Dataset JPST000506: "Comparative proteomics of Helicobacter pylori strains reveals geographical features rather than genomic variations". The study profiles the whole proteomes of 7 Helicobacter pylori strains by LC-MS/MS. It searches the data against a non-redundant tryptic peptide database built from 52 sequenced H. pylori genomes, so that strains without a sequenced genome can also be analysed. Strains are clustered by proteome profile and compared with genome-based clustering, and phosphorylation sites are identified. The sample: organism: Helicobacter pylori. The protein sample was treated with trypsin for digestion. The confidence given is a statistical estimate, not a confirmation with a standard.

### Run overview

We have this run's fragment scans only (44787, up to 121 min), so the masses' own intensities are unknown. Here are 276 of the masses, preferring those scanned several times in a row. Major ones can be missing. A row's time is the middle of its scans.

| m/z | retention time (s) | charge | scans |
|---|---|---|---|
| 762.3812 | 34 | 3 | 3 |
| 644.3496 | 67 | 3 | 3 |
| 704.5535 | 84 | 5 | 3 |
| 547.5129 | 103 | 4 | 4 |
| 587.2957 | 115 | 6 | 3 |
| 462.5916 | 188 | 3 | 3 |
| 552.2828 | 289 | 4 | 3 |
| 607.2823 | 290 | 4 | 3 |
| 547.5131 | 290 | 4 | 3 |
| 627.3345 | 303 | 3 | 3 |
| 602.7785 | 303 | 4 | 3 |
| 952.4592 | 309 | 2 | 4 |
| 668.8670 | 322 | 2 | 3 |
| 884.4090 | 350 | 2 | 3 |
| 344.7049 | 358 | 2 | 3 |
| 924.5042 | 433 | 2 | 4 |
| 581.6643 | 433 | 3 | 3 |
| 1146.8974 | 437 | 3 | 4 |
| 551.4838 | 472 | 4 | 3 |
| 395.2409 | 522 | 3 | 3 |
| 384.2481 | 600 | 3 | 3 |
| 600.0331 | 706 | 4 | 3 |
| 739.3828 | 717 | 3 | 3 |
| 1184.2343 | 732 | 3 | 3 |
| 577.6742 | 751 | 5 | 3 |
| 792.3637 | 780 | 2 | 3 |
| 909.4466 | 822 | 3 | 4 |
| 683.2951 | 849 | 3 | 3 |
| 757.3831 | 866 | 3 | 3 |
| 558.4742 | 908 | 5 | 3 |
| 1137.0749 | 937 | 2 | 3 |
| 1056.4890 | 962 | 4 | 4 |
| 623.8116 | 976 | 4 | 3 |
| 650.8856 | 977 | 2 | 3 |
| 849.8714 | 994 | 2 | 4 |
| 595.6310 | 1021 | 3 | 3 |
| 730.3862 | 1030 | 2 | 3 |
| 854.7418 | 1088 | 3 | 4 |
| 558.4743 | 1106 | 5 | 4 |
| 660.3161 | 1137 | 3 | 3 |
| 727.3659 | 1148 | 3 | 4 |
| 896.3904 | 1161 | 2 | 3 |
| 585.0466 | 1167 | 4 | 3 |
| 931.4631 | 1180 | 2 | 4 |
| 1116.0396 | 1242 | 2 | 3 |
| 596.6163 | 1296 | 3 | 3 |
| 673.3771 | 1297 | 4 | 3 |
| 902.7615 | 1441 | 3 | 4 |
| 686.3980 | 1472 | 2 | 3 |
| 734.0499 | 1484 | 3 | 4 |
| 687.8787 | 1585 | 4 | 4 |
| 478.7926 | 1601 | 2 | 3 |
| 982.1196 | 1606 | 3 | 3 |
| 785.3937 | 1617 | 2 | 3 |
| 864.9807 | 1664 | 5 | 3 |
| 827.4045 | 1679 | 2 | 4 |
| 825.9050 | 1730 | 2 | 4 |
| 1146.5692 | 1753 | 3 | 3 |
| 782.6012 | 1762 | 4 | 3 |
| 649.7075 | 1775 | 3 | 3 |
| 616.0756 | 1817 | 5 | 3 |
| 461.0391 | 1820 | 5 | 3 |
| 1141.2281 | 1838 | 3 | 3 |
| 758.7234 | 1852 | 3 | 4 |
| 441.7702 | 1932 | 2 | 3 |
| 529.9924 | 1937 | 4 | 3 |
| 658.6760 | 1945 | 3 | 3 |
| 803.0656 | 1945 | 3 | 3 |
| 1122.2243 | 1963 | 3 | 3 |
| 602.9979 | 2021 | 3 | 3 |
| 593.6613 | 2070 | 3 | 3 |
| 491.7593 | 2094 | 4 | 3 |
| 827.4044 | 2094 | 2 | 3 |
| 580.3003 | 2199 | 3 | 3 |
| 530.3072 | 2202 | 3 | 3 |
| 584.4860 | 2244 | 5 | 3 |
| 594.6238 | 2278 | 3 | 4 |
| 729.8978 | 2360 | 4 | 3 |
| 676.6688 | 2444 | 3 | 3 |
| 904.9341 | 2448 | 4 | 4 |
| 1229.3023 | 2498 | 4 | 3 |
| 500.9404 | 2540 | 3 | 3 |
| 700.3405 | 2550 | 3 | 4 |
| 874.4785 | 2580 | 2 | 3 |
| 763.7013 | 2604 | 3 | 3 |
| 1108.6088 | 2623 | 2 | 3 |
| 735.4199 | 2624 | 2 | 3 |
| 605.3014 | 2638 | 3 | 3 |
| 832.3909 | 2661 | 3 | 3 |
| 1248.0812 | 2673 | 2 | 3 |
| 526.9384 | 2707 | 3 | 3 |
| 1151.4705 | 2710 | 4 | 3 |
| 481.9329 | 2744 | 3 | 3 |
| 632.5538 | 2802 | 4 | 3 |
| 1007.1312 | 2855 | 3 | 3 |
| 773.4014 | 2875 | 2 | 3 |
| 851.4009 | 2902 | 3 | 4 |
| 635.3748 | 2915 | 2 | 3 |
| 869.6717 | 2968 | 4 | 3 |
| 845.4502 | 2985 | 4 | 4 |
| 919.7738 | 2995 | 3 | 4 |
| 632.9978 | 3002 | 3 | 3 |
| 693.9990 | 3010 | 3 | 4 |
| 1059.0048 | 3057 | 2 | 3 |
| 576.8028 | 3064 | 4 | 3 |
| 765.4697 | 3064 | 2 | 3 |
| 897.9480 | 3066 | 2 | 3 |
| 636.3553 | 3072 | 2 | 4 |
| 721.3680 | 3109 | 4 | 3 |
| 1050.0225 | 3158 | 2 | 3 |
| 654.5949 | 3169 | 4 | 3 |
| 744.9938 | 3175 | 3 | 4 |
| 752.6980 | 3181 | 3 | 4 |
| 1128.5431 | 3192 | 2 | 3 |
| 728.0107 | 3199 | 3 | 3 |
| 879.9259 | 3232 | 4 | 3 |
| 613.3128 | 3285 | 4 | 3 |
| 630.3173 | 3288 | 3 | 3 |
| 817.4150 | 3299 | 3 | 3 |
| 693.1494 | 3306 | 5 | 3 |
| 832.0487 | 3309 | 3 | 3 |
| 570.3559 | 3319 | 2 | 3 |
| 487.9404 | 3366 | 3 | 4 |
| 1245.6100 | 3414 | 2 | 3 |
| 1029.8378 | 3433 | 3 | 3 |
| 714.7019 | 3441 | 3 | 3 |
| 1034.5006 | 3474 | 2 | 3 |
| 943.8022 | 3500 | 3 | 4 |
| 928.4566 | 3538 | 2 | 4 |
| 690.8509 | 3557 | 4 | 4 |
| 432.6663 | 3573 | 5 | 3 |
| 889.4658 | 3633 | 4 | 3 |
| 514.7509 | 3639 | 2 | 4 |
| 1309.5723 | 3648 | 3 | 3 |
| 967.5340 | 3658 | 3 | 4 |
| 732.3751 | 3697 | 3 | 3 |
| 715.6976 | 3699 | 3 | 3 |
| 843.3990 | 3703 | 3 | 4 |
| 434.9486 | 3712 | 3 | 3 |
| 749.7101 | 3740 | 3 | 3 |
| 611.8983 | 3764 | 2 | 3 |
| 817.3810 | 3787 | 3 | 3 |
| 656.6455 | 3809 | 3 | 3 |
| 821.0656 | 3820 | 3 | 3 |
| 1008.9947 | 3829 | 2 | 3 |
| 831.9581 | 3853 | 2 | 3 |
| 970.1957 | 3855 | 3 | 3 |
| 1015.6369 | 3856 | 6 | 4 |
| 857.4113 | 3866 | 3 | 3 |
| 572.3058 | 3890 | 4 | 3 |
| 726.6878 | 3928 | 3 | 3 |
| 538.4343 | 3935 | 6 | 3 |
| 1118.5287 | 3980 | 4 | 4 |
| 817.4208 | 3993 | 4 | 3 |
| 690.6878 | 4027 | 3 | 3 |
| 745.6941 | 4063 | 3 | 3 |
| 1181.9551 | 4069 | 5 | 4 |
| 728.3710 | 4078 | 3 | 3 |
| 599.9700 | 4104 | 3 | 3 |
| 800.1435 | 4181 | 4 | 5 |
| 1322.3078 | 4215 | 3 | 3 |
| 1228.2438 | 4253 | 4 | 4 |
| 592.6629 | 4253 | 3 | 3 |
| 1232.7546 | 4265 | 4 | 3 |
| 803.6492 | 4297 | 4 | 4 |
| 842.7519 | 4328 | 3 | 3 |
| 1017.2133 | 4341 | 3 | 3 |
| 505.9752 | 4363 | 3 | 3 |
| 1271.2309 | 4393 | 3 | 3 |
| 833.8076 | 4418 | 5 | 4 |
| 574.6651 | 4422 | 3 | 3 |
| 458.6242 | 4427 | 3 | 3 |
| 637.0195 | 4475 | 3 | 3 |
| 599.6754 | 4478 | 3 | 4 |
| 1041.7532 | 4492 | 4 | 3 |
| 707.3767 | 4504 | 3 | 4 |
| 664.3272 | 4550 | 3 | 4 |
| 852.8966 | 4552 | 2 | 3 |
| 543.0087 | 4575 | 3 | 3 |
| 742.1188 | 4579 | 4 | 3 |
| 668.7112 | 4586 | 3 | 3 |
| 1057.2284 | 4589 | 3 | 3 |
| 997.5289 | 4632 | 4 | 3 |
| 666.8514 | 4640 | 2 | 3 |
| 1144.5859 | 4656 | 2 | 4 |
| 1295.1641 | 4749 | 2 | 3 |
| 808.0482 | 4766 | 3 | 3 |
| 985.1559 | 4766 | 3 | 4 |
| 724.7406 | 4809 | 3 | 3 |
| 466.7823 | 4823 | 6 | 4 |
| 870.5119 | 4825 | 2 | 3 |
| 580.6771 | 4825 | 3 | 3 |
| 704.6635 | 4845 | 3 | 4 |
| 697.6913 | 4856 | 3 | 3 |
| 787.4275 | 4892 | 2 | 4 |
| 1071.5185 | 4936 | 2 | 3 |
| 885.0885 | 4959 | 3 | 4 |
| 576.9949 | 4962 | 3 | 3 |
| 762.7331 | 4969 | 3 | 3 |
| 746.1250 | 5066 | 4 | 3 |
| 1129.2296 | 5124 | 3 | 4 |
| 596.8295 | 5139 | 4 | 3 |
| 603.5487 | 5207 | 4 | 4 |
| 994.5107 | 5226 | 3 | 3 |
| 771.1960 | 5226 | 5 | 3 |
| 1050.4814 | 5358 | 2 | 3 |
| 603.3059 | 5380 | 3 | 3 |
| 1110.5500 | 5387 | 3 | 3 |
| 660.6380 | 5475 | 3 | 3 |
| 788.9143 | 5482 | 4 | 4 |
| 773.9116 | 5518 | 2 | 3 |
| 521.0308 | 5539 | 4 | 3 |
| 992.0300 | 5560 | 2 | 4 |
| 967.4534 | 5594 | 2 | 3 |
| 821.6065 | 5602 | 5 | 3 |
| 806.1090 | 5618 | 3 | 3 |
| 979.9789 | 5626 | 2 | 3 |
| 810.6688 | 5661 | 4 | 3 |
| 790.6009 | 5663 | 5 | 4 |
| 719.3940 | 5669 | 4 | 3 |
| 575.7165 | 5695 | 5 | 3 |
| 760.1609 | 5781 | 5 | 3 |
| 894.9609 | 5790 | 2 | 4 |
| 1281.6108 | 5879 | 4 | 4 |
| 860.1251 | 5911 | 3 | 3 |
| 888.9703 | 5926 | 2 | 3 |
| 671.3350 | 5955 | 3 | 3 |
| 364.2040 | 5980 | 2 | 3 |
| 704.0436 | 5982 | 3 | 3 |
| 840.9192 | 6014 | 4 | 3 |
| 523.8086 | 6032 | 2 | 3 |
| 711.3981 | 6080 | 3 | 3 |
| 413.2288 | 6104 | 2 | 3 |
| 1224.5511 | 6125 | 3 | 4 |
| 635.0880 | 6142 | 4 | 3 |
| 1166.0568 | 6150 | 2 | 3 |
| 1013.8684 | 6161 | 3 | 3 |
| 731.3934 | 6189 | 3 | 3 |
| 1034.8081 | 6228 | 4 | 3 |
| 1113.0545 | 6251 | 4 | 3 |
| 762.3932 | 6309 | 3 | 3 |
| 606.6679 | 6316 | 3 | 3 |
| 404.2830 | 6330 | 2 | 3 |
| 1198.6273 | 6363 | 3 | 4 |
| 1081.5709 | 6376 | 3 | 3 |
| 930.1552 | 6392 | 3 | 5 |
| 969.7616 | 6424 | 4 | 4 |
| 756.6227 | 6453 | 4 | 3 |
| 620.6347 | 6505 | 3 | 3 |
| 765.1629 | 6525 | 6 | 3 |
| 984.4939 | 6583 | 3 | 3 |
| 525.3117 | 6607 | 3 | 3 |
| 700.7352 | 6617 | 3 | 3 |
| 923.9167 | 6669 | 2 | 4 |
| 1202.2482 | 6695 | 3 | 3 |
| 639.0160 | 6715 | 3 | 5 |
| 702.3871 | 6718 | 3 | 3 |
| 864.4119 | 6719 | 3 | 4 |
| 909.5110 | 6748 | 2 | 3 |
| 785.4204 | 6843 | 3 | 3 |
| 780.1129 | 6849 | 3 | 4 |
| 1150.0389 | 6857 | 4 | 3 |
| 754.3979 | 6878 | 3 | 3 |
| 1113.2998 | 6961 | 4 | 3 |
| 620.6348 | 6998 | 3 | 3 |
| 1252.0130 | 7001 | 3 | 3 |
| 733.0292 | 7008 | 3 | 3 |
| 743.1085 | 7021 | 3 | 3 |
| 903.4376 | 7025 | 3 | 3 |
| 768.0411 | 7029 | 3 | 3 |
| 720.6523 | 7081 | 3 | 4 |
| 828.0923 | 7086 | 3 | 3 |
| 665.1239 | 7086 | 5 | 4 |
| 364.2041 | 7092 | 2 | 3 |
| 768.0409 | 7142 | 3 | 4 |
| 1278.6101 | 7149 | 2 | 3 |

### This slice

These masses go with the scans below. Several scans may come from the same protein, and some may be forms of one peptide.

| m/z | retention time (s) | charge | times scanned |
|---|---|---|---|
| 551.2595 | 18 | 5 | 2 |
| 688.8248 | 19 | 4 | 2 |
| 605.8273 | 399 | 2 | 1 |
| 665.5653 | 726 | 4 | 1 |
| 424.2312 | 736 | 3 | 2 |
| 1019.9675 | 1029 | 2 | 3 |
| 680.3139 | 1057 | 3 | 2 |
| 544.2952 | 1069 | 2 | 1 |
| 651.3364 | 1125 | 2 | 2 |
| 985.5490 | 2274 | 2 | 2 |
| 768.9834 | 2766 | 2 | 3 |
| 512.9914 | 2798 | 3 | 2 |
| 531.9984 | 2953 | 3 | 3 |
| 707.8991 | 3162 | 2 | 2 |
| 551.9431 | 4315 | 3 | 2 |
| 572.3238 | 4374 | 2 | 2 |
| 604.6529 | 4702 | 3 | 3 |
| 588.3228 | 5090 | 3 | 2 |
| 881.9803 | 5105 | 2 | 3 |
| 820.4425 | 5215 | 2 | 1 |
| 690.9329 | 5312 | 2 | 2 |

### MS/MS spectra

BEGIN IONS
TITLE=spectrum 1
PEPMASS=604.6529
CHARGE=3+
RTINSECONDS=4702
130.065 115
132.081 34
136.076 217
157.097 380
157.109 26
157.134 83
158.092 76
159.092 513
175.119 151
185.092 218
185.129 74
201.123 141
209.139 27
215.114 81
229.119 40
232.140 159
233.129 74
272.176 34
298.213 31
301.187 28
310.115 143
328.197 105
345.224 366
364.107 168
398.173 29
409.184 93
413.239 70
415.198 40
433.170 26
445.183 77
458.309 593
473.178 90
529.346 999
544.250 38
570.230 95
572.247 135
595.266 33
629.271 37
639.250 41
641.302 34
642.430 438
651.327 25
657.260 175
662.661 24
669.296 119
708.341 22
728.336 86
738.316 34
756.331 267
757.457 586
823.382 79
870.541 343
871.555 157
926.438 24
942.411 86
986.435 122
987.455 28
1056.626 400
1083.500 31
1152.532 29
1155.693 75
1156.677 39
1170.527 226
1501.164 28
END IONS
Interpretation: SPYGDHVWLDIAILGR (high)
Explained peaks: y1 +R at 175.119, y2 +G at 232.140, y3 +L at 345.224, y4 +I at 458.309, y5 +A at 529.346, y6 +I at 642.430, y7 +D at 757.457, y8 +L at 870.541, y9 +W at 1056.626, y10 +V at 1155.693, b2 +SP at 185.092, b6 at 657.260, b7 +V at 756.331, b8 +W at 942.411, b10 +LD at 1170.527, y1-H2O at 157.109, y1-NH3 at 158.092, y2-NH3 at 215.114, y3-NH3 at 328.197, b6-H2O at 639.250, b7-H2O at 738.316, a2 at 157.097, a6 at 629.271, a7 at 728.336, int(IA-CO) at 157.134, int(IA) at 185.129, int(LD-CO) at 201.123, int(LD) at 229.119, int(IAI) at 298.213, int(GDH) at 310.115, int(GDHV) at 409.184, int(LDIA) at 413.239, int(WLD) at 415.198, int(PYGD) at 433.170, int(YGDH) at 473.178, int(PYGDH) at 570.230, int(PYGDHV) at 669.296, immonium Y at 136.076, immonium W at 159.092, y8+i at 871.555, y10+i at 1156.677

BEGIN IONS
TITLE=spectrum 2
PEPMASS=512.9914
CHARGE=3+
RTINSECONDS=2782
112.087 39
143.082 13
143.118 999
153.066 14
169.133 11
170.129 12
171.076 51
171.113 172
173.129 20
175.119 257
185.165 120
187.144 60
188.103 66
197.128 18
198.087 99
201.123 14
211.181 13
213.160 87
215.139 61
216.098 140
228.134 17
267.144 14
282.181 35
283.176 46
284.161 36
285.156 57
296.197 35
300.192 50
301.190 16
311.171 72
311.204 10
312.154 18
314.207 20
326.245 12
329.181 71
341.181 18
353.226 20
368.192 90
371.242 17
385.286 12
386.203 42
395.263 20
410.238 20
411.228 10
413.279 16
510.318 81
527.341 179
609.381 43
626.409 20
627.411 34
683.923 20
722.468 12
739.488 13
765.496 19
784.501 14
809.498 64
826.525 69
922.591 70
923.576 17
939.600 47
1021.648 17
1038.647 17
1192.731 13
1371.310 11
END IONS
Interpretation: GLNTIVLSLVPVRR (high)
Explained peaks: y1 +R at 175.119, y4 +PVR at 527.341, y5 +V at 626.409, y6 +L at 739.488, y7 +S at 826.525, y8 +L at 939.600, y12(2+) at 683.923, b2 +GL at 171.113, b3 +N at 285.156, b4 +T at 386.203, y4-NH3 at 510.318, y5-NH3 at 609.381, y6-NH3 at 722.468, y7-NH3 at 809.498, y8-NH3 at 922.591, y9-NH3 at 1021.648, b3-H2O at 267.144, b4-H2O at 368.192, a2 at 143.118, int(VP-CO) at 169.133, int(LS-CO) at 173.129, int(IV-CO) at 185.165, int(TI-CO) at 187.144, int(NT-CO) at 188.103, int(VP) at 197.128, int(NT-H2O) at 198.087, int(LS) at 201.123, int(IV) at 213.160, int(TI) at 215.139, int(NT) at 216.098, int(LN) at 228.134, int(VLS-H2O) at 282.181, int(VPV) at 296.197, int(VLS) at 300.192, int(LNT-H2O) at 311.171, int(TIV) at 314.207, int(IVL) at 326.245, int(LNT) at 329.181, int(PVR) at 353.226, int(IVLS) at 413.279, immonium R-NH3 at 112.087, int(VLS)+i at 301.190

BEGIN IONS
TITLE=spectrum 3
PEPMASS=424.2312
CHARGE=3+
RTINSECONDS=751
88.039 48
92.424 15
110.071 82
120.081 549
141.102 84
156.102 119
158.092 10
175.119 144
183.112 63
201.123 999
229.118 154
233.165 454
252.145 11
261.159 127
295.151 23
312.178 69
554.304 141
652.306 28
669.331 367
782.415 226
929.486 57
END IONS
Interpretation: DILFIDEIHR (high)
Explained peaks: y1 +R at 175.119, y2 +H at 312.178, y4 +EI at 554.304, y5 +D at 669.331, y6 +I at 782.415, y7 +F at 929.486, b2 +DI at 229.118, y1-NH3 at 158.092, y2-NH3 at 295.151, y5-NH3 at 652.306, a1 at 88.039, a2 at 201.123, int(LF-CO) at 233.165, int(LF) at 261.159, immonium H at 110.071, immonium F at 120.081

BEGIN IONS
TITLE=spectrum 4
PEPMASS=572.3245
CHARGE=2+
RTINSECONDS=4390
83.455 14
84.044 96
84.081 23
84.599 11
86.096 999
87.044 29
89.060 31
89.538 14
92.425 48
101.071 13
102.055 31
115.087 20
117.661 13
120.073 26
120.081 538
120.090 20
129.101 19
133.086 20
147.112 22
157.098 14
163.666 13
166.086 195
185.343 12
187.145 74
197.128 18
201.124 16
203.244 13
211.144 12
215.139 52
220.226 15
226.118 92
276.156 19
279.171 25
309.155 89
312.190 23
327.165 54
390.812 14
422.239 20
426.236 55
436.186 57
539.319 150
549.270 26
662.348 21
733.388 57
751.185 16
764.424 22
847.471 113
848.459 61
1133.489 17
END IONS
Interpretation: IPTLNPQTLF (high)
Explained peaks: y1 +F at 166.086, y2 +L at 279.171, b2 +IP at 211.144, b3 +T at 312.190, b5 +LN at 539.319, b7 +PQ at 764.424, b8-H2O at 847.471, int(TL-CO) at 187.145, int(TL-H2O) at 197.128, int(TL) at 215.139, int(PQ) at 226.118, int(PQT-H2O) at 309.155, int(PQT) at 327.165, int(PTLN) at 426.236, immonium Q-NH3 at 84.044, immonium L/I at 86.096, immonium Q at 101.071, immonium F at 120.081

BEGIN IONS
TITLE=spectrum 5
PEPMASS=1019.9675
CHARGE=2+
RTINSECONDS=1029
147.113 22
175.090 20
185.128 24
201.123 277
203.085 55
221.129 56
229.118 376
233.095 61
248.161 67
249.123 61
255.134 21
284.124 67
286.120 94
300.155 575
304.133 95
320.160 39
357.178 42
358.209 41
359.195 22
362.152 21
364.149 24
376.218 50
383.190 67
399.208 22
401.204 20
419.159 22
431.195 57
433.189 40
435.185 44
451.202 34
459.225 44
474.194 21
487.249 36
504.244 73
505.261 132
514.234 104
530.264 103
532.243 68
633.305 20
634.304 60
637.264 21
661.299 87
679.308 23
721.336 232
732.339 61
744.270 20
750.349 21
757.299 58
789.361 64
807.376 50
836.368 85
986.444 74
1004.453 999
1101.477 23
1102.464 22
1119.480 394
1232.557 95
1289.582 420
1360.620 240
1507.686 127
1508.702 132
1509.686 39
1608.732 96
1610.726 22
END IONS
Interpretation: DIAMTFAGIDPADSEEQTK (high)
Explained peaks: y1 +K at 147.113, y2 +T at 248.161, y3 +Q at 376.218, y4 +E at 505.261, y5 +E at 634.304, y6 +S at 721.336, y7 +D at 836.368, y9 +PA at 1004.453, y10 +D at 1119.480, y11 +I at 1232.557, y12 +G at 1289.582, y13 +A at 1360.620, y14 +F at 1507.686, y15 +T at 1608.732, b2 +DI at 229.118, b3 +A at 300.155, b4 +M at 431.195, b5 +T at 532.243, b6 +F at 679.308, b7 +A at 750.349, b8 +G at 807.376, y3-H2O at 358.209, y3-NH3 at 359.195, y4-H2O at 487.249, y9-H2O at 986.444, y10-H2O at 1101.477, b5-H2O at 514.234, b6-H2O at 661.299, b7-H2O at 732.339, b8-H2O at 789.361, a2 at 201.123, a5 at 504.244, int(AM-CO) at 175.090, int(IA) at 185.128, int(AM) at 203.085, int(TF-CO) at 221.129, int(MT) at 233.095, int(TF) at 249.123, int(DPA) at 284.124, int(AMT-H2O) at 286.120, int(AMT) at 304.133, int(TFA) at 320.160, int(AGID) at 357.178, int(GIDP) at 383.190, int(AMTF) at 451.202, y10-H2O+i at 1102.464, y14+i at 1508.702, y14+2i at 1509.686

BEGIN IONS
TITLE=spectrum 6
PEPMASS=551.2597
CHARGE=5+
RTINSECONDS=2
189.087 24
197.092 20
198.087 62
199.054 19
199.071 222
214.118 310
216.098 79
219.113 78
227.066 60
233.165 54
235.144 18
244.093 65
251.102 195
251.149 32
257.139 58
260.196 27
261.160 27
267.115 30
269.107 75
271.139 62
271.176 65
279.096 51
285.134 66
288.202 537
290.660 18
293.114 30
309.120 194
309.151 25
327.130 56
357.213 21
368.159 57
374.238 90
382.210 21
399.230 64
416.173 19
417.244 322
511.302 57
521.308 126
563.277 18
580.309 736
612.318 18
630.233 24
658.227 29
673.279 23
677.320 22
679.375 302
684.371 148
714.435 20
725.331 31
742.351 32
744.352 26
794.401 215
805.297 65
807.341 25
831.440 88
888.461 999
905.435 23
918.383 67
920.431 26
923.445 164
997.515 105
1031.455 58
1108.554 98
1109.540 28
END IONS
Interpretation: ESQDYMHFLLHNEGKEDVYEIR (fairly high)
Explained peaks: y2 +IR at 288.202, y3 +E at 417.244, y4 +Y at 580.309, y4(2+) at 290.660, y5 +V at 679.375, y6 +D at 794.401, y7 +E at 923.445, y9 +GK at 1108.554, y2-NH3 at 271.176, y3-H2O at 399.230, y4-NH3 at 563.277, y7-H2O at 905.435, b2-H2O at 199.071, b3-H2O at 327.130, a2 at 189.087, int(SQ-H2O) at 198.087, int(SQ) at 216.098, int(FL-CO) at 233.165, int(QD) at 244.093, int(DY-CO) at 251.102, int(LH) at 251.149, int(HF-CO) at 257.139, int(FL) at 261.160, int(MH) at 269.107, int(DY) at 279.096, int(HF) at 285.134, int(YE) at 293.114, int(FLL) at 374.238, int(MHF) at 416.173, int(HFLL) at 511.302, y9+i at 1109.540

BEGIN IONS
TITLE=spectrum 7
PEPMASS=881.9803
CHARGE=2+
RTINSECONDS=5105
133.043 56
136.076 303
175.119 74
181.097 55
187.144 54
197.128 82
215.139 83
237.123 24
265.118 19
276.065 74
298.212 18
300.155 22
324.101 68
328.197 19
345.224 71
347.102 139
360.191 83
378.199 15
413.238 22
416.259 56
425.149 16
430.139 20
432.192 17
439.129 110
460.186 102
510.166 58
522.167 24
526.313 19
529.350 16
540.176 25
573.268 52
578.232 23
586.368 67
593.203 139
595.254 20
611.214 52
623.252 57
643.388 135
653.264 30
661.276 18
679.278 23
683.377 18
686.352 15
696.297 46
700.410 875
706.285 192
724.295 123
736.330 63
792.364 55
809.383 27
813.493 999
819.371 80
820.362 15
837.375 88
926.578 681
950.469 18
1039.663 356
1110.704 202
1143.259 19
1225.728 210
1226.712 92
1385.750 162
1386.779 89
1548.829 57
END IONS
Interpretation: ITYC[Carbamidomethyl]DALIIGGGLAGLR (high)
Explained peaks: y1 +R at 175.119, y3 +GL at 345.224, y4 +A at 416.259, y5 +L at 529.350, y6 +G at 586.368, y7 +G at 643.388, y8 +G at 700.410, y9 +I at 813.493, y10 +I at 926.578, y11 +L at 1039.663, y12 +A at 1110.704, y13 +D at 1225.728, y14 +C[Carbamidomethyl] at 1385.750, y15 +Y at 1548.829, b2 +IT at 215.139, b3 +Y at 378.199, b5 +C[Carbamidomethyl]D at 653.264, b6 +A at 724.295, b7 +L at 837.375, b8 +I at 950.469, y3-NH3 at 328.197, y8-NH3 at 683.377, b2-H2O at 197.128, b3-H2O at 360.191, b6-H2O at 706.285, b7-H2O at 819.371, a2 at 187.144, a6 at 696.297, a7 at 809.383, int(TY-CO) at 237.123, int(TY) at 265.118, int(C[Carbamidomethyl]D) at 276.065, int(ALI) at 298.212, int(DAL) at 300.155, int(YC[Carbamidomethyl]) at 324.101, int(C[Carbamidomethyl]DA) at 347.102, int(DALI) at 413.238, int(TYC[Carbamidomethyl]) at 425.149, int(YC[Carbamidomethyl]D) at 439.129, int(C[Carbamidomethyl]DAL) at 460.186, int(YC[Carbamidomethyl]DA) at 510.166, int(TYC[Carbamidomethyl]D) at 540.176, immonium C(cam) at 133.043, immonium Y at 136.076, b7-H2O+i at 820.362, y13+i at 1226.712

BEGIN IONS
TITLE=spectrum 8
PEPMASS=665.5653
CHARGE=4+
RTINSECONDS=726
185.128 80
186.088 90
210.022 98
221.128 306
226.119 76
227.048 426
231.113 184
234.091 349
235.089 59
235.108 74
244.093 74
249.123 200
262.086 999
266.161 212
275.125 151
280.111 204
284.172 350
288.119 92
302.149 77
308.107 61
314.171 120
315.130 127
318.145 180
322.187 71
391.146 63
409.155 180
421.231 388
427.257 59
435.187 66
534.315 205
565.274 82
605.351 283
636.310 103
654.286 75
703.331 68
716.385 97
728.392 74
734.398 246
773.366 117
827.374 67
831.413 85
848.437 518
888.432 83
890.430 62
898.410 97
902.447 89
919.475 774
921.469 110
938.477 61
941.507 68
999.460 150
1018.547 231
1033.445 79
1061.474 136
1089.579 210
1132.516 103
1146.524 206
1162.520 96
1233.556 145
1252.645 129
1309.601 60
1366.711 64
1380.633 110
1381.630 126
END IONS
Interpretation: TC[Carbamidomethyl]FTADATGHTMLYAVANEALHHK (high)
Explained peaks: y2 +HK at 284.172, y3 +H at 421.231, y4 +L at 534.315, y5 +A at 605.351, y6 +E at 734.398, y7 +N at 848.437, y8 +A at 919.475, y9 +V at 1018.547, y10 +A at 1089.579, y11 +Y at 1252.645, b2 +TC[Carbamidomethyl] at 262.086, b3 +F at 409.155, y2-H2O at 266.161, y6-H2O at 716.385, y7-NH3 at 831.413, y8-NH3 at 902.447, b3-H2O at 391.146, a2 at 234.091, int(AL) at 185.128, int(AN) at 186.088, int(FT-CO) at 221.128, int(FT-H2O) at 231.113, int(YA) at 235.108, int(NE) at 244.093, int(FT) at 249.123, int(HH) at 275.125, int(C[Carbamidomethyl]F-CO) at 280.111, int(TAD) at 288.119, int(C[Carbamidomethyl]F) at 308.107, int(EAL) at 314.171, int(ANE) at 315.130, int(ALH) at 322.187, int(FTAD) at 435.187

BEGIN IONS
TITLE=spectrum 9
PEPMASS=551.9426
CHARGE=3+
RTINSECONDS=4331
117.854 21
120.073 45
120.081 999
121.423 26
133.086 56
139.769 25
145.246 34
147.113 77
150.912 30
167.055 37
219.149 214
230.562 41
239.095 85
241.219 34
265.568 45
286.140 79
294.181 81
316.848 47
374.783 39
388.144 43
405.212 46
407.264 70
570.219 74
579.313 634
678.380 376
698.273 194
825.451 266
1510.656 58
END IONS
Interpretation: AGTGGDEAGIFVGDLFK (fairly high)
Explained peaks: y1 +K at 147.113, y2 +F at 294.181, y3 +L at 407.264, y5 +GD at 579.313, y6 +V at 678.380, y7 +F at 825.451, b7-H2O at 570.219, b9-H2O at 698.273, int(GDL) at 286.140, immonium F at 120.081

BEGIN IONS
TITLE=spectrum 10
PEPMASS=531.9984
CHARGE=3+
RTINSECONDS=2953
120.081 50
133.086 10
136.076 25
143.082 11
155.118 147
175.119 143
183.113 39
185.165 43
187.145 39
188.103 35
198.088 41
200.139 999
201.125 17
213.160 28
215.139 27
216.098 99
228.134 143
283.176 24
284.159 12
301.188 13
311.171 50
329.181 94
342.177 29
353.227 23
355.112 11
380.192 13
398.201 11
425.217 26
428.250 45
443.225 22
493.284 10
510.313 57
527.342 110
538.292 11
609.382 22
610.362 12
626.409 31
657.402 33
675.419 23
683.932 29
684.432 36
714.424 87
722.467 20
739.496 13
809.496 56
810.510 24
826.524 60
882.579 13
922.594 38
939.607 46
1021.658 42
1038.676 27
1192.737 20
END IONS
Relative to scan 2, the neutral mass is about 57.02 Da heavier. Recurring here: scan 2's y1, y4, y5, y6, y7, y8 and y12(2+). Moved by the same mass: that scan's b2 to 228.134, b3 to 342.177, b4 to 443.225.
Interpretation: [Carbamidomethyl]-GLNTIVLSLVPVRR (medium)
Explained peaks: y1 +R at 175.119, y4 +PVR at 527.342, y5 +V at 626.409, y6 +L at 739.496, y7 +S at 826.524, y8 +L at 939.607, y9 +V at 1038.676, y12(2+) +NTI at 683.932, b2 +[Carbamidomethyl]-GL at 228.134, b3 +N at 342.177, b4 +T at 443.225, y4-NH3 at 510.313, y5-NH3 at 609.382, y6-NH3 at 722.467, y7-NH3 at 809.496, y8-NH3 at 922.594, y9-NH3 at 1021.658, y12-NH3(2+) at 675.419, b4-H2O at 425.217, b5-H2O at 538.292, a2 at 200.139, int(LS-H2O) at 183.113, int(IV-CO) at 185.165, int(TI-CO) at 187.145, int(NT-CO) at 188.103, int(NT-H2O) at 198.088, int(LS) at 201.125, int(IV) at 213.160, int(TI) at 215.139, int(NT) at 216.098, int(LNT-H2O) at 311.171, int(LNT) at 329.181, int(PVR) at 353.227, int(NTIV) at 428.250, y12(2+)+i at 684.432, y7-NH3+i at 810.510

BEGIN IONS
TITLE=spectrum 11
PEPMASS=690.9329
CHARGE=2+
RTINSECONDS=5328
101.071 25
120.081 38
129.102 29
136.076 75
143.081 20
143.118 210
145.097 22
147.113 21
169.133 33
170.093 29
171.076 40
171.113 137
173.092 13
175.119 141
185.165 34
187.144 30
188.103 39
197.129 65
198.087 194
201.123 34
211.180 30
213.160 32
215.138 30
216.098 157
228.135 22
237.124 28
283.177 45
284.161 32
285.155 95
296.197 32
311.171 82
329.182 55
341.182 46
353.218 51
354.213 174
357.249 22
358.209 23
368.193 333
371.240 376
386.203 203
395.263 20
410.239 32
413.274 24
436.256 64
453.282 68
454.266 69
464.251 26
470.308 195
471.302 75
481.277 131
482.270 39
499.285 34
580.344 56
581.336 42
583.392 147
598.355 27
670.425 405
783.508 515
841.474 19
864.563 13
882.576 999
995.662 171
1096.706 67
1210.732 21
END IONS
Compared with scan 2, this peptide measures about 156.10 Da lighter. Shared peaks include scan 2's b2, b3, b4 and y1. Moved by the same mass: scan 2's y4 to 371.240 (y3 here), y5 to 470.308 (y4 here), y6 to 583.392 (y5 here), y7 to 670.425 (y6 here), y8 to 783.508 (y7 here).
Interpretation: GLNTIVLSLVPVR (high)
Explained peaks: y1 +R at 175.119, y3 +PV at 371.240, y4 +V at 470.308, y5 +L at 583.392, y6 +S at 670.425, y7 +L at 783.508, y8 +V at 882.576, y9 +I at 995.662, y10 +T at 1096.706, b2 +GL at 171.113, b3 +N at 285.155, b4 +T at 386.203, b5 +I at 499.285, b6 +V at 598.355, y3-NH3 at 354.213, y4-NH3 at 453.282, y8-H2O at 864.563, b4-H2O at 368.193, b5-H2O at 481.277, b6-H2O at 580.344, a2 at 143.118, a4 at 358.209, int(VP-CO) at 169.133, int(IV-CO) at 185.165, int(TI-CO) at 187.144, int(NT-CO) at 188.103, int(VP) at 197.129, int(NT-H2O) at 198.087, int(LS) at 201.123, int(IV) at 213.160, int(TI) at 215.138, int(NT) at 216.098, int(LN) at 228.135, int(VPV) at 296.197, int(LNT-H2O) at 311.171, int(LNT) at 329.182, int(IVLS) at 413.274

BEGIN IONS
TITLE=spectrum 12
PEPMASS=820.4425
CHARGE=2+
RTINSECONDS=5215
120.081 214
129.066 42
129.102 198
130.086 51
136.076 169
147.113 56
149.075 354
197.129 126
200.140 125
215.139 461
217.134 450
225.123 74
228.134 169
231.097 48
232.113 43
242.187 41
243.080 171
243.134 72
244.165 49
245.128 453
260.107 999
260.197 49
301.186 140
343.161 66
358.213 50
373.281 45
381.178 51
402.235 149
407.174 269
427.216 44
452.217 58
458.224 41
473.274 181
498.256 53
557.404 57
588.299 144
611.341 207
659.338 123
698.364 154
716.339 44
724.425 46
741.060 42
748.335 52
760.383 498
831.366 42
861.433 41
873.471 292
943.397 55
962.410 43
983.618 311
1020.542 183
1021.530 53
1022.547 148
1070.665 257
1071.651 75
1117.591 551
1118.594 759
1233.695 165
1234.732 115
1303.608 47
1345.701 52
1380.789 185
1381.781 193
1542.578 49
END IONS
Interpretation: MQFYSPSELALIIK (high)
Explained peaks: y1 +K at 147.113, y2 +I at 260.197, y3 +I at 373.281, y5 +AL at 557.404, y9 at 983.618, y10 +S at 1070.665, y11 +Y at 1233.695, y12 +F at 1380.789, b2 +MQ at 260.107, b3 +F at 407.174, y1-H2O at 129.102, y1-NH3 at 130.086, y2-H2O at 242.187, b2-NH3 at 243.080, a2 at 232.113, int(PSEL) at 427.216, int(PSELA) at 498.256, int(PSELAL) at 611.341, immonium F at 120.081, immonium Y at 136.076, y10+i at 1071.651, y12+i at 1381.781

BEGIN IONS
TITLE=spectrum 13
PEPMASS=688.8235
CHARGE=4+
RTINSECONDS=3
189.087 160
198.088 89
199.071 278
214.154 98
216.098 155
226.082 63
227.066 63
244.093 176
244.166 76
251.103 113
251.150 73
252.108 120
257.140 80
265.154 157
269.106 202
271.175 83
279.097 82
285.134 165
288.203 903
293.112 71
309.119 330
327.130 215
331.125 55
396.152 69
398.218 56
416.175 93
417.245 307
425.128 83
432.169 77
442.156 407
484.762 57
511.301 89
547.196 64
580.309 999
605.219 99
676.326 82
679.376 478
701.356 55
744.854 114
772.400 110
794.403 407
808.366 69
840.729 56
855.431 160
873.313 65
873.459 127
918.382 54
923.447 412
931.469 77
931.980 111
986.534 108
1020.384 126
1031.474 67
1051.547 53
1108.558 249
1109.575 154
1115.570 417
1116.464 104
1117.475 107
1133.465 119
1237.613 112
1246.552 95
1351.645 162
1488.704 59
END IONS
Same neutral mass as scan 6, in a different charge state and at about the same time. Shared peaks include that scan's y2, y3, y4, y5, y6, y7 and y9.
Interpretation: ESQDYMHFLLHNEGKEDVYEIR (high)
Explained peaks: y2 +IR at 288.203, y3 +E at 417.245, y4 +Y at 580.309, y5 +V at 679.376, y6 +D at 794.403, y7 +E at 923.447, y8 +K at 1051.547, y9 +G at 1108.558, y10 +E at 1237.613, y11 +N at 1351.645, y11(2+) at 676.326, y12 +H at 1488.704, y12(2+) at 744.854, y15(2+) +FLL at 931.469, y2-NH3 at 271.175, b2-H2O at 199.071, b3-H2O at 327.130, b4-H2O at 442.156, b5-H2O at 605.219, b7-H2O at 873.313, b8-H2O at 1020.384, b9-H2O at 1133.465, b10-H2O at 1246.552, a2 at 189.087, int(SQ-H2O) at 198.088, int(SQ) at 216.098, int(QD) at 244.093, int(DY-CO) at 251.103, int(LH) at 251.150, int(HN) at 252.108, int(HF-CO) at 257.140, int(MH) at 269.106, int(DY) at 279.097, int(HF) at 285.134, int(YE) at 293.112, int(SQD) at 331.125, int(HFL) at 398.218, int(MHF) at 416.175, int(YMH) at 432.169, int(HFLL) at 511.301, int(DYMH) at 547.196, y15(2+)+i at 931.980, y9+i at 1109.575

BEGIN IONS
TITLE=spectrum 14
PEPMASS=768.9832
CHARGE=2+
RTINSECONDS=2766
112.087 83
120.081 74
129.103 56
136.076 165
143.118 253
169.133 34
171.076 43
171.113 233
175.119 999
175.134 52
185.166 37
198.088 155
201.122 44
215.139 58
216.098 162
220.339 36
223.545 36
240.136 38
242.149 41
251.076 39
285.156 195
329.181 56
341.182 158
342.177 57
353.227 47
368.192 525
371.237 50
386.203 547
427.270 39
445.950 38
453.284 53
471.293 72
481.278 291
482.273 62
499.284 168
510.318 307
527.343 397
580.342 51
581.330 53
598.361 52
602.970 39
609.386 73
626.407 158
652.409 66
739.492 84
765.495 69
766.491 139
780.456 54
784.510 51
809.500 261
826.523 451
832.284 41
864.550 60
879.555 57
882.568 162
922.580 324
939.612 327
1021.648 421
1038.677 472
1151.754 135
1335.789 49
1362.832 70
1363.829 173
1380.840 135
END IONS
The same neutral mass as scan 2, in a different charge state and at about the same time. Shared peaks include that scan's b3, b4, y1, y4, y5, y6, y7 and y8.
Interpretation: GLNTIVLSLVPVRR (high)
Explained peaks: y1 +R at 175.119, y4 +PVR at 527.343, y5 +V at 626.407, y6 +L at 739.492, y7 +S at 826.523, y8 +L at 939.612, y9 +V at 1038.677, y10 +I at 1151.754, b2 +GL at 171.113, b3 +N at 285.156, b4 +T at 386.203, b5 +I at 499.284, b6 +V at 598.361, b13 at 1362.832, y4-NH3 at 510.318, y5-NH3 at 609.386, y7-NH3 at 809.500, y8-NH3 at 922.580, y9-NH3 at 1021.648, b4-H2O at 368.192, b5-H2O at 481.278, b6-H2O at 580.342, b6-NH3 at 581.330, b8-H2O at 780.456, a2 at 143.118, a5 at 471.293, int(NT-H2O) at 198.088, int(LS) at 201.122, int(TI) at 215.139, int(NT) at 216.098, int(LNT) at 329.181, int(PVR) at 353.227, immonium R-NH3 at 112.087, b5-H2O+i at 482.273

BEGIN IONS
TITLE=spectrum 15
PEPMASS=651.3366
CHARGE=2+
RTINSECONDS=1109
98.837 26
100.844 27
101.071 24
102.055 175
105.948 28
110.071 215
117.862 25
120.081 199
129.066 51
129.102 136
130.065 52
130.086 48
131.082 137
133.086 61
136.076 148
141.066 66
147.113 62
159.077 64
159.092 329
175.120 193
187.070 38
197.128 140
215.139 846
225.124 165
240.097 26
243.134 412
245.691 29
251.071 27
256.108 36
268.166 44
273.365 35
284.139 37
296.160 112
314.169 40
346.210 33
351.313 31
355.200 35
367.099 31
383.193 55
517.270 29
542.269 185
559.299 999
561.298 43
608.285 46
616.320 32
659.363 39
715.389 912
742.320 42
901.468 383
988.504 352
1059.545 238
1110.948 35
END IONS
Interpretation: ELASWGVPWTR (high)
Explained peaks: y1 +R at 175.120, y4 +PWT at 559.299, y6 +GV at 715.389, y7 +W at 901.468, y8 +S at 988.504, y9 +A at 1059.545, b2 +EL at 243.134, b3 +A at 314.169, y4-NH3 at 542.269, b2-H2O at 225.124, b3-H2O at 296.160, b4-H2O at 383.193, a1 at 102.055, a2 at 215.139, int(AS-CO) at 131.082, int(AS-H2O) at 141.066, int(AS) at 159.077, int(VP) at 197.128, int(PW) at 284.139, immonium W at 159.092

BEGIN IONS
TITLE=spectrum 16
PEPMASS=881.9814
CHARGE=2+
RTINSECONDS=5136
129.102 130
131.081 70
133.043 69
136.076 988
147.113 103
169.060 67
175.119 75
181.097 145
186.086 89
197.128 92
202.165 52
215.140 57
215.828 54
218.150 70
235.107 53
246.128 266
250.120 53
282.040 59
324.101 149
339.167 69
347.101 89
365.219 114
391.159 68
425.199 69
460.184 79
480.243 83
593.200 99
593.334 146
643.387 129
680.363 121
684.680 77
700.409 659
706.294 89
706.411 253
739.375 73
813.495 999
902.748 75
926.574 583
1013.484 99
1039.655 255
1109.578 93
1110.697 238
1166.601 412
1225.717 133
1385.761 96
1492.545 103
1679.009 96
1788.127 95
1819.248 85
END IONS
The same precursor as scan 7. The peaks in common include that scan's y7, y8, y9, y10, y11, y12, y13 and y14.
Interpretation: ITYC[Carbamidomethyl]DALIIGGGLAGLR (high)
Explained peaks: y1 +R at 175.119, y7 at 643.387, y8 +G at 700.409, y9 +I at 813.495, y10 +I at 926.574, y11 +L at 1039.655, y12 +A at 1110.697, y13 +D at 1225.717, y14 +C[Carbamidomethyl] at 1385.761, b2 +IT at 215.140, b2-H2O at 197.128, b6-H2O at 706.294, int(YC[Carbamidomethyl]) at 324.101, int(C[Carbamidomethyl]DA) at 347.101, int(C[Carbamidomethyl]DAL) at 460.184, immonium C(cam) at 133.043, immonium Y at 136.076

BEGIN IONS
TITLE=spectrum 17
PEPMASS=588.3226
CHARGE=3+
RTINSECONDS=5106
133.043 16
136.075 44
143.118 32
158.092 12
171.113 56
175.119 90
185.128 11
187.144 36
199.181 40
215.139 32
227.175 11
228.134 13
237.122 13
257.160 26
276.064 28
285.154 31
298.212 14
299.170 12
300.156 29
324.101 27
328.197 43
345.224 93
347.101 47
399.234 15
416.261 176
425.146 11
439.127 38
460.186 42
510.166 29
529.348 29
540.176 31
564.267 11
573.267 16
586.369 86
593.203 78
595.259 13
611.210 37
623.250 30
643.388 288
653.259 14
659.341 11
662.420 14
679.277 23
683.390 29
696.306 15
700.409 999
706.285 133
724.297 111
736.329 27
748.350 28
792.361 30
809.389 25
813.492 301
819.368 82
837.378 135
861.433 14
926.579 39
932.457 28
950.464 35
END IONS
Same neutral mass as scan 7, at another charge and at about the same time. Recurring here: that scan's y3, y4, y5, y6, y7, y8, y9 and y10.
Interpretation: ITYC[Carbamidomethyl]DALIIGGGLAGLR (high)
Explained peaks: y1 +R at 175.119, y3 +GL at 345.224, y4 +A at 416.261, y5 +L at 529.348, y6 +G at 586.369, y7 +G at 643.388, y8 +G at 700.409, y9 +I at 813.492, y10 +I at 926.579, b2 +IT at 215.139, b5 +YC[Carbamidomethyl]D at 653.259, b6 +A at 724.297, b7 +L at 837.378, b8 +I at 950.464, y1-NH3 at 158.092, y3-NH3 at 328.197, y4-NH3 at 399.234, b6-H2O at 706.285, b7-H2O at 819.368, b8-H2O at 932.457, a2 at 187.144, a6 at 696.306, a7 at 809.389, int(IG-CO) at 143.118, int(IG) at 171.113, int(AL) at 185.128, int(LI-CO) at 199.181, int(LI) at 227.175, int(IGG) at 228.134, int(C[Carbamidomethyl]D) at 276.064, int(IGGG) at 285.154, int(ALI) at 298.212, int(GGLA) at 299.170, int(DAL) at 300.156, int(YC[Carbamidomethyl]) at 324.101, int(C[Carbamidomethyl]DA) at 347.101, int(TYC[Carbamidomethyl]) at 425.146, int(YC[Carbamidomethyl]D) at 439.127, int(C[Carbamidomethyl]DAL) at 460.186, int(YC[Carbamidomethyl]DA) at 510.166, int(TYC[Carbamidomethyl]D) at 540.176, immonium C(cam) at 133.043, immonium Y at 136.075

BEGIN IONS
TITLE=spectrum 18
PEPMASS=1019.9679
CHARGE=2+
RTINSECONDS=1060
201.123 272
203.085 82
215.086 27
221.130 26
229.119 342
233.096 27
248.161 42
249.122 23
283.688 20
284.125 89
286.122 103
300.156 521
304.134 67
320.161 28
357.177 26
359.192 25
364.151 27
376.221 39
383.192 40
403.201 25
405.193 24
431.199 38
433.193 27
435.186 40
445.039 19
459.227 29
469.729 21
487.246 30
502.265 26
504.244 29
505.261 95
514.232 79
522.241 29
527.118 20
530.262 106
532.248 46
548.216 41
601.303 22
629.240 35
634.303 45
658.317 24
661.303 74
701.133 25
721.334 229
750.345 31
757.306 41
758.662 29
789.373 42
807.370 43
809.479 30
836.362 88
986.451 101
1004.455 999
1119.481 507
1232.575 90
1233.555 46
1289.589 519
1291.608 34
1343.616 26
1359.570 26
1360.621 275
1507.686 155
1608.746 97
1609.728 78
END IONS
Same precursor as scan 5. Recurring here: that scan's y7, y9, y10, y11, y12, y13, y14 and y15.
Interpretation: DIAMTFAGIDPADSEEQTK (high)
Explained peaks: y2 +TK at 248.161, y3 +Q at 376.221, y4 +E at 505.261, y5 +E at 634.303, y6 +S at 721.334, y7 +D at 836.362, y9 +PA at 1004.455, y10 +D at 1119.481, y11 +I at 1232.575, y12 +G at 1289.589, y13 +A at 1360.621, y14 +F at 1507.686, y15 +T at 1608.746, b2 +DI at 229.119, b3 +A at 300.156, b4 +M at 431.199, b5 +T at 532.248, b7 +FA at 750.345, b8 +G at 807.370, y3-NH3 at 359.192, y4-H2O at 487.246, y9-H2O at 986.451, y13-NH3 at 1343.616, b5-H2O at 514.232, b6-H2O at 661.303, b8-H2O at 789.373, a2 at 201.123, a4 at 403.201, a5 at 504.244, int(AM) at 203.085, int(MT-H2O) at 215.086, int(TF-CO) at 221.130, int(MT) at 233.096, int(TF) at 249.122, int(DPA) at 284.125, int(AMT-H2O) at 286.122, int(AMT) at 304.134, int(TFA) at 320.161, int(AGID) at 357.177, int(GIDP) at 383.192, int(PADSEE) at 629.240, y15+i at 1609.728

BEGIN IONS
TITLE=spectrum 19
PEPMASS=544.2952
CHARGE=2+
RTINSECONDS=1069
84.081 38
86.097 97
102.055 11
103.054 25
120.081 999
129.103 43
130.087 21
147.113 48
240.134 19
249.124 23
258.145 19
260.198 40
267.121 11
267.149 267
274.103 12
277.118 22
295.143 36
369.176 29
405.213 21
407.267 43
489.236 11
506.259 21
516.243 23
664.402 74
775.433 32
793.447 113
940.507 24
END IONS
Interpretation: FFEGSLFLK (high)
Explained peaks: y1 +K at 147.113, y2 +L at 260.198, y3 +F at 407.267, y6 +GSL at 664.402, y7 +E at 793.447, y8 +F at 940.507, b2 +FF at 295.143, y1-H2O at 129.103, y1-NH3 at 130.087, y7-H2O at 775.433, a2 at 267.149, int(GSL-H2O) at 240.134, int(FE-CO) at 249.124, int(GSL) at 258.145, int(EGS) at 274.103, int(FE) at 277.118, int(GSLF) at 405.213, immonium K-NH3 at 84.081, immonium L/I at 86.097, immonium E at 102.055, immonium F at 120.081

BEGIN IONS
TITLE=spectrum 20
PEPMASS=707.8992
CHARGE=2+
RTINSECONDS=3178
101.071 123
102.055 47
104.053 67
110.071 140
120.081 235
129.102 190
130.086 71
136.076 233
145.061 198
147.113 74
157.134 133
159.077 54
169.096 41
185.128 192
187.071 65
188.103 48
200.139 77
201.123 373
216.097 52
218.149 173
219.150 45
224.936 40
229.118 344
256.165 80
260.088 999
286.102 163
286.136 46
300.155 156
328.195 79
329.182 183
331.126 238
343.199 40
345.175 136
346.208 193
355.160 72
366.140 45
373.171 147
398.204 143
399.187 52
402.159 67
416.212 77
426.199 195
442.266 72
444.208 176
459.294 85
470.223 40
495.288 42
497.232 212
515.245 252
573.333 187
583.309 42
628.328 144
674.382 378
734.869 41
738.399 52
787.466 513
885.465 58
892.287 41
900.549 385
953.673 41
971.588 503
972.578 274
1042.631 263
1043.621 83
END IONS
Interpretation: SGDLAAILTNLQAK (high)
Explained peaks: y1 +K at 147.113, y2 +A at 218.149, y3 +Q at 346.208, y4 +L at 459.294, y5 +N at 573.333, y6 +T at 674.382, y7 +L at 787.466, y8 +I at 900.549, y9 +A at 971.588, y10 +A at 1042.631, b2 +SG at 145.061, b3 +D at 260.088, b4 +L at 373.171, b5 +A at 444.208, b6 +A at 515.245, b7 +I at 628.328, y1-H2O at 129.102, y1-NH3 at 130.086, y2-H2O at 200.139, y2-NH3 at 201.123, y3-H2O at 328.195, y3-NH3 at 329.182, y4-NH3 at 442.266, b4-H2O at 355.160, b5-H2O at 426.199, b6-H2O at 497.232, a4 at 345.175, a5 at 416.212, int(LA-CO) at 157.134, int(LA) at 185.128, int(TN-CO) at 188.103, int(TN) at 216.097, int(DL) at 229.118, int(LAA) at 256.165, int(GDL) at 286.136, int(DLA) at 300.155, immonium Q at 101.071, y2+i at 219.150, y9+i at 972.578, y10+i at 1043.621

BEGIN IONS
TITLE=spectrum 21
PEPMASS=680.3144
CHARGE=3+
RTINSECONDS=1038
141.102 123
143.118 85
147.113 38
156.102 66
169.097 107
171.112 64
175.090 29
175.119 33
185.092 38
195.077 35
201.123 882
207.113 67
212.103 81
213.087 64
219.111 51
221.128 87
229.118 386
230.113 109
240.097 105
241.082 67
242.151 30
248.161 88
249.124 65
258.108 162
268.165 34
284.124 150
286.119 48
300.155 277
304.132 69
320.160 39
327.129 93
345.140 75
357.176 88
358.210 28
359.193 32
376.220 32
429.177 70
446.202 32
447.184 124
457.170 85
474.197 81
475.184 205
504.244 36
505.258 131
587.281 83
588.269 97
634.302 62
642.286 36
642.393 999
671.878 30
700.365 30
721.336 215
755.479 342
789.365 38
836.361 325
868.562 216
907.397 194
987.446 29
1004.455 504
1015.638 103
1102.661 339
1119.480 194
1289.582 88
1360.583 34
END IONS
Same neutral mass as scan 18, in a different charge state and at about the same time. Recurring here: that scan's y3, y4, y5, y6, y7, y9, y10 and y12.
Interpretation: DIAMTFAGIDPADSEEQTK (high)
Explained peaks: y1 +K at 147.113, y2 +T at 248.161, y3 +Q at 376.220, y4 +E at 505.258, y5 +E at 634.302, y6 +S at 721.336, y7 +D at 836.361, y8 +A at 907.397, y9 +P at 1004.455, y10 +D at 1119.480, y12 +GI at 1289.582, b2 +DI at 229.118, b3 +A at 300.155, y3-H2O at 358.210, y3-NH3 at 359.193, b8-H2O at 789.365, a2 at 201.123, int(PA-CO) at 141.102, int(GI-CO) at 143.118, int(PA) at 169.097, int(GI) at 171.112, int(DP-CO) at 185.092, int(QT-H2O) at 212.103, int(DP) at 213.087, int(FA) at 219.111, int(TF-CO) at 221.128, int(QT) at 230.113, int(EQ-H2O) at 240.097, int(AGI) at 242.151, int(TF) at 249.124, int(EQ) at 258.108, int(DPA) at 284.124, int(AMT-H2O) at 286.119, int(AMT) at 304.132, int(TFA) at 320.160, int(AGID) at 357.176

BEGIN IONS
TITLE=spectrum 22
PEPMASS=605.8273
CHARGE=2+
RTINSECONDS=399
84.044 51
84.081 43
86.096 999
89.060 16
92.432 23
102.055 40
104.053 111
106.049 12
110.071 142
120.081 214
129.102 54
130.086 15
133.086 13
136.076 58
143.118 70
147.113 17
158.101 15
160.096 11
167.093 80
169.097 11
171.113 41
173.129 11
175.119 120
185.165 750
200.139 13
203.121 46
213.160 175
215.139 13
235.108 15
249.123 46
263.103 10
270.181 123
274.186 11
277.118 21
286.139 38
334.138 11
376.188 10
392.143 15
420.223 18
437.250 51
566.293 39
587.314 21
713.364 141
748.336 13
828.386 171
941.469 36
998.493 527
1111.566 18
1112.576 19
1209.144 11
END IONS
Interpretation: VIGLDFEYVR (high)
Explained peaks: y1 +R at 175.119, y2 +V at 274.186, y3 +Y at 437.250, y4 +E at 566.293, y5 +F at 713.364, y6 +D at 828.386, y7 +L at 941.469, y8 +G at 998.493, b2 +VI at 213.160, b3 +G at 270.181, y3-NH3 at 420.223, a2 at 185.165, int(IG-CO) at 143.118, int(IG) at 171.113, int(DF-CO) at 235.108, int(FE-CO) at 249.123, int(DF) at 263.103, int(FE) at 277.118, int(GLD) at 286.139, int(LDF) at 376.188, int(DFE) at 392.143, immonium E-H2O at 84.044, immonium L/I at 86.096, immonium E at 102.055, immonium F at 120.081, immonium Y at 136.076

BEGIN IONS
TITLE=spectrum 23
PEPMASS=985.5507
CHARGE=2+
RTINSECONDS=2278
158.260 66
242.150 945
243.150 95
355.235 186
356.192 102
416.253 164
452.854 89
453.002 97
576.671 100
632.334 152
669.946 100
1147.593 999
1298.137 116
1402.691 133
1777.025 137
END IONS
Interpretation: LQILQNIPAYALSEPTAK (fairly high)
Explained peaks: y4 at 416.253, y6 +SE at 632.334, y11 at 1147.593, b2 +LQ at 242.150, b3 +I at 355.235, int(LQN) at 356.192, b2+i at 243.150

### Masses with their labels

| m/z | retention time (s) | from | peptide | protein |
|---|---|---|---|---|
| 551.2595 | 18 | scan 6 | ESQDYMHFLLHNEGKEDVYEIR | frdA |
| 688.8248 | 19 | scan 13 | ESQDYMHFLLHNEGKEDVYEIR | frdA |
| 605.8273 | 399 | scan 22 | VIGLDFEYVR | Outer membrane protein HefD (A0A2A6XFN1) |
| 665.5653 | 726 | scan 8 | TC[Carbamidomethyl]FTADATGHTMLYAVANEALHHK | frdA |
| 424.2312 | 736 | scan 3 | DILFIDEIHR | ruvB |
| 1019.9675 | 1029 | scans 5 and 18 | DIAMTFAGIDPADSEEQTK | a variant or close relative of frdA |
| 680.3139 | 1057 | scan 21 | DIAMTFAGIDPADSEEQTK | a variant or close relative of frdA |
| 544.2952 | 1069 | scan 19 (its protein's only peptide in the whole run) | FFEGSLFLK | frdC (rests on one peptide) |
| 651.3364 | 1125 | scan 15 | ELASWGVPWTR | frdA |
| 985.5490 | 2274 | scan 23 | LQILQNIPAYALSEPTAK | a variant or close relative of Uroporphyrinogen-III synthase (A0AAE7TRF2) |
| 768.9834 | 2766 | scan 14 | GLNTIVLSLVPVRR | frdA |
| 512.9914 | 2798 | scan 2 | GLNTIVLSLVPVRR | frdA |
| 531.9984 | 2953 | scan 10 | [Carbamidomethyl]-GLNTIVLSLVPVRR (uncertain) | frdA, if the peptide is right |
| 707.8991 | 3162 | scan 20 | SGDLAAILTNLQAK | ruvB |
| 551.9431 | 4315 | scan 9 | AGTGGDEAGIFVGDLFK | prfA |
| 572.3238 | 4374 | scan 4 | IPTLNPQTLF | ruvB |
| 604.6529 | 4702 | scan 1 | SPYGDHVWLDIAILGR | frdA |
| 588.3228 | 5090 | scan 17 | ITYC[Carbamidomethyl]DALIIGGGLAGLR | frdA |
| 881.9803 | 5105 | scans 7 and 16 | ITYC[Carbamidomethyl]DALIIGGGLAGLR | frdA |
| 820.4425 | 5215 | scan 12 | MQFYSPSELALIIK | a variant or close relative of ruvB |
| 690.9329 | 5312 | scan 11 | GLNTIVLSLVPVR | frdA |

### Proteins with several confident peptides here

- Scans 1, 2, 5, 6, 7, 8, 11, 13, 14, 15, 16, 17, 18 and 21: 8 peptides of Fumarate reductase flavoprotein subunit (frdA, O06913) or of its close relatives. Scan 10 may belong here too.
- Scans 3, 4, 12 and 20: 4 peptides of Holliday junction branch migration complex subunit RuvB (ruvB, O25699) or of its close relatives.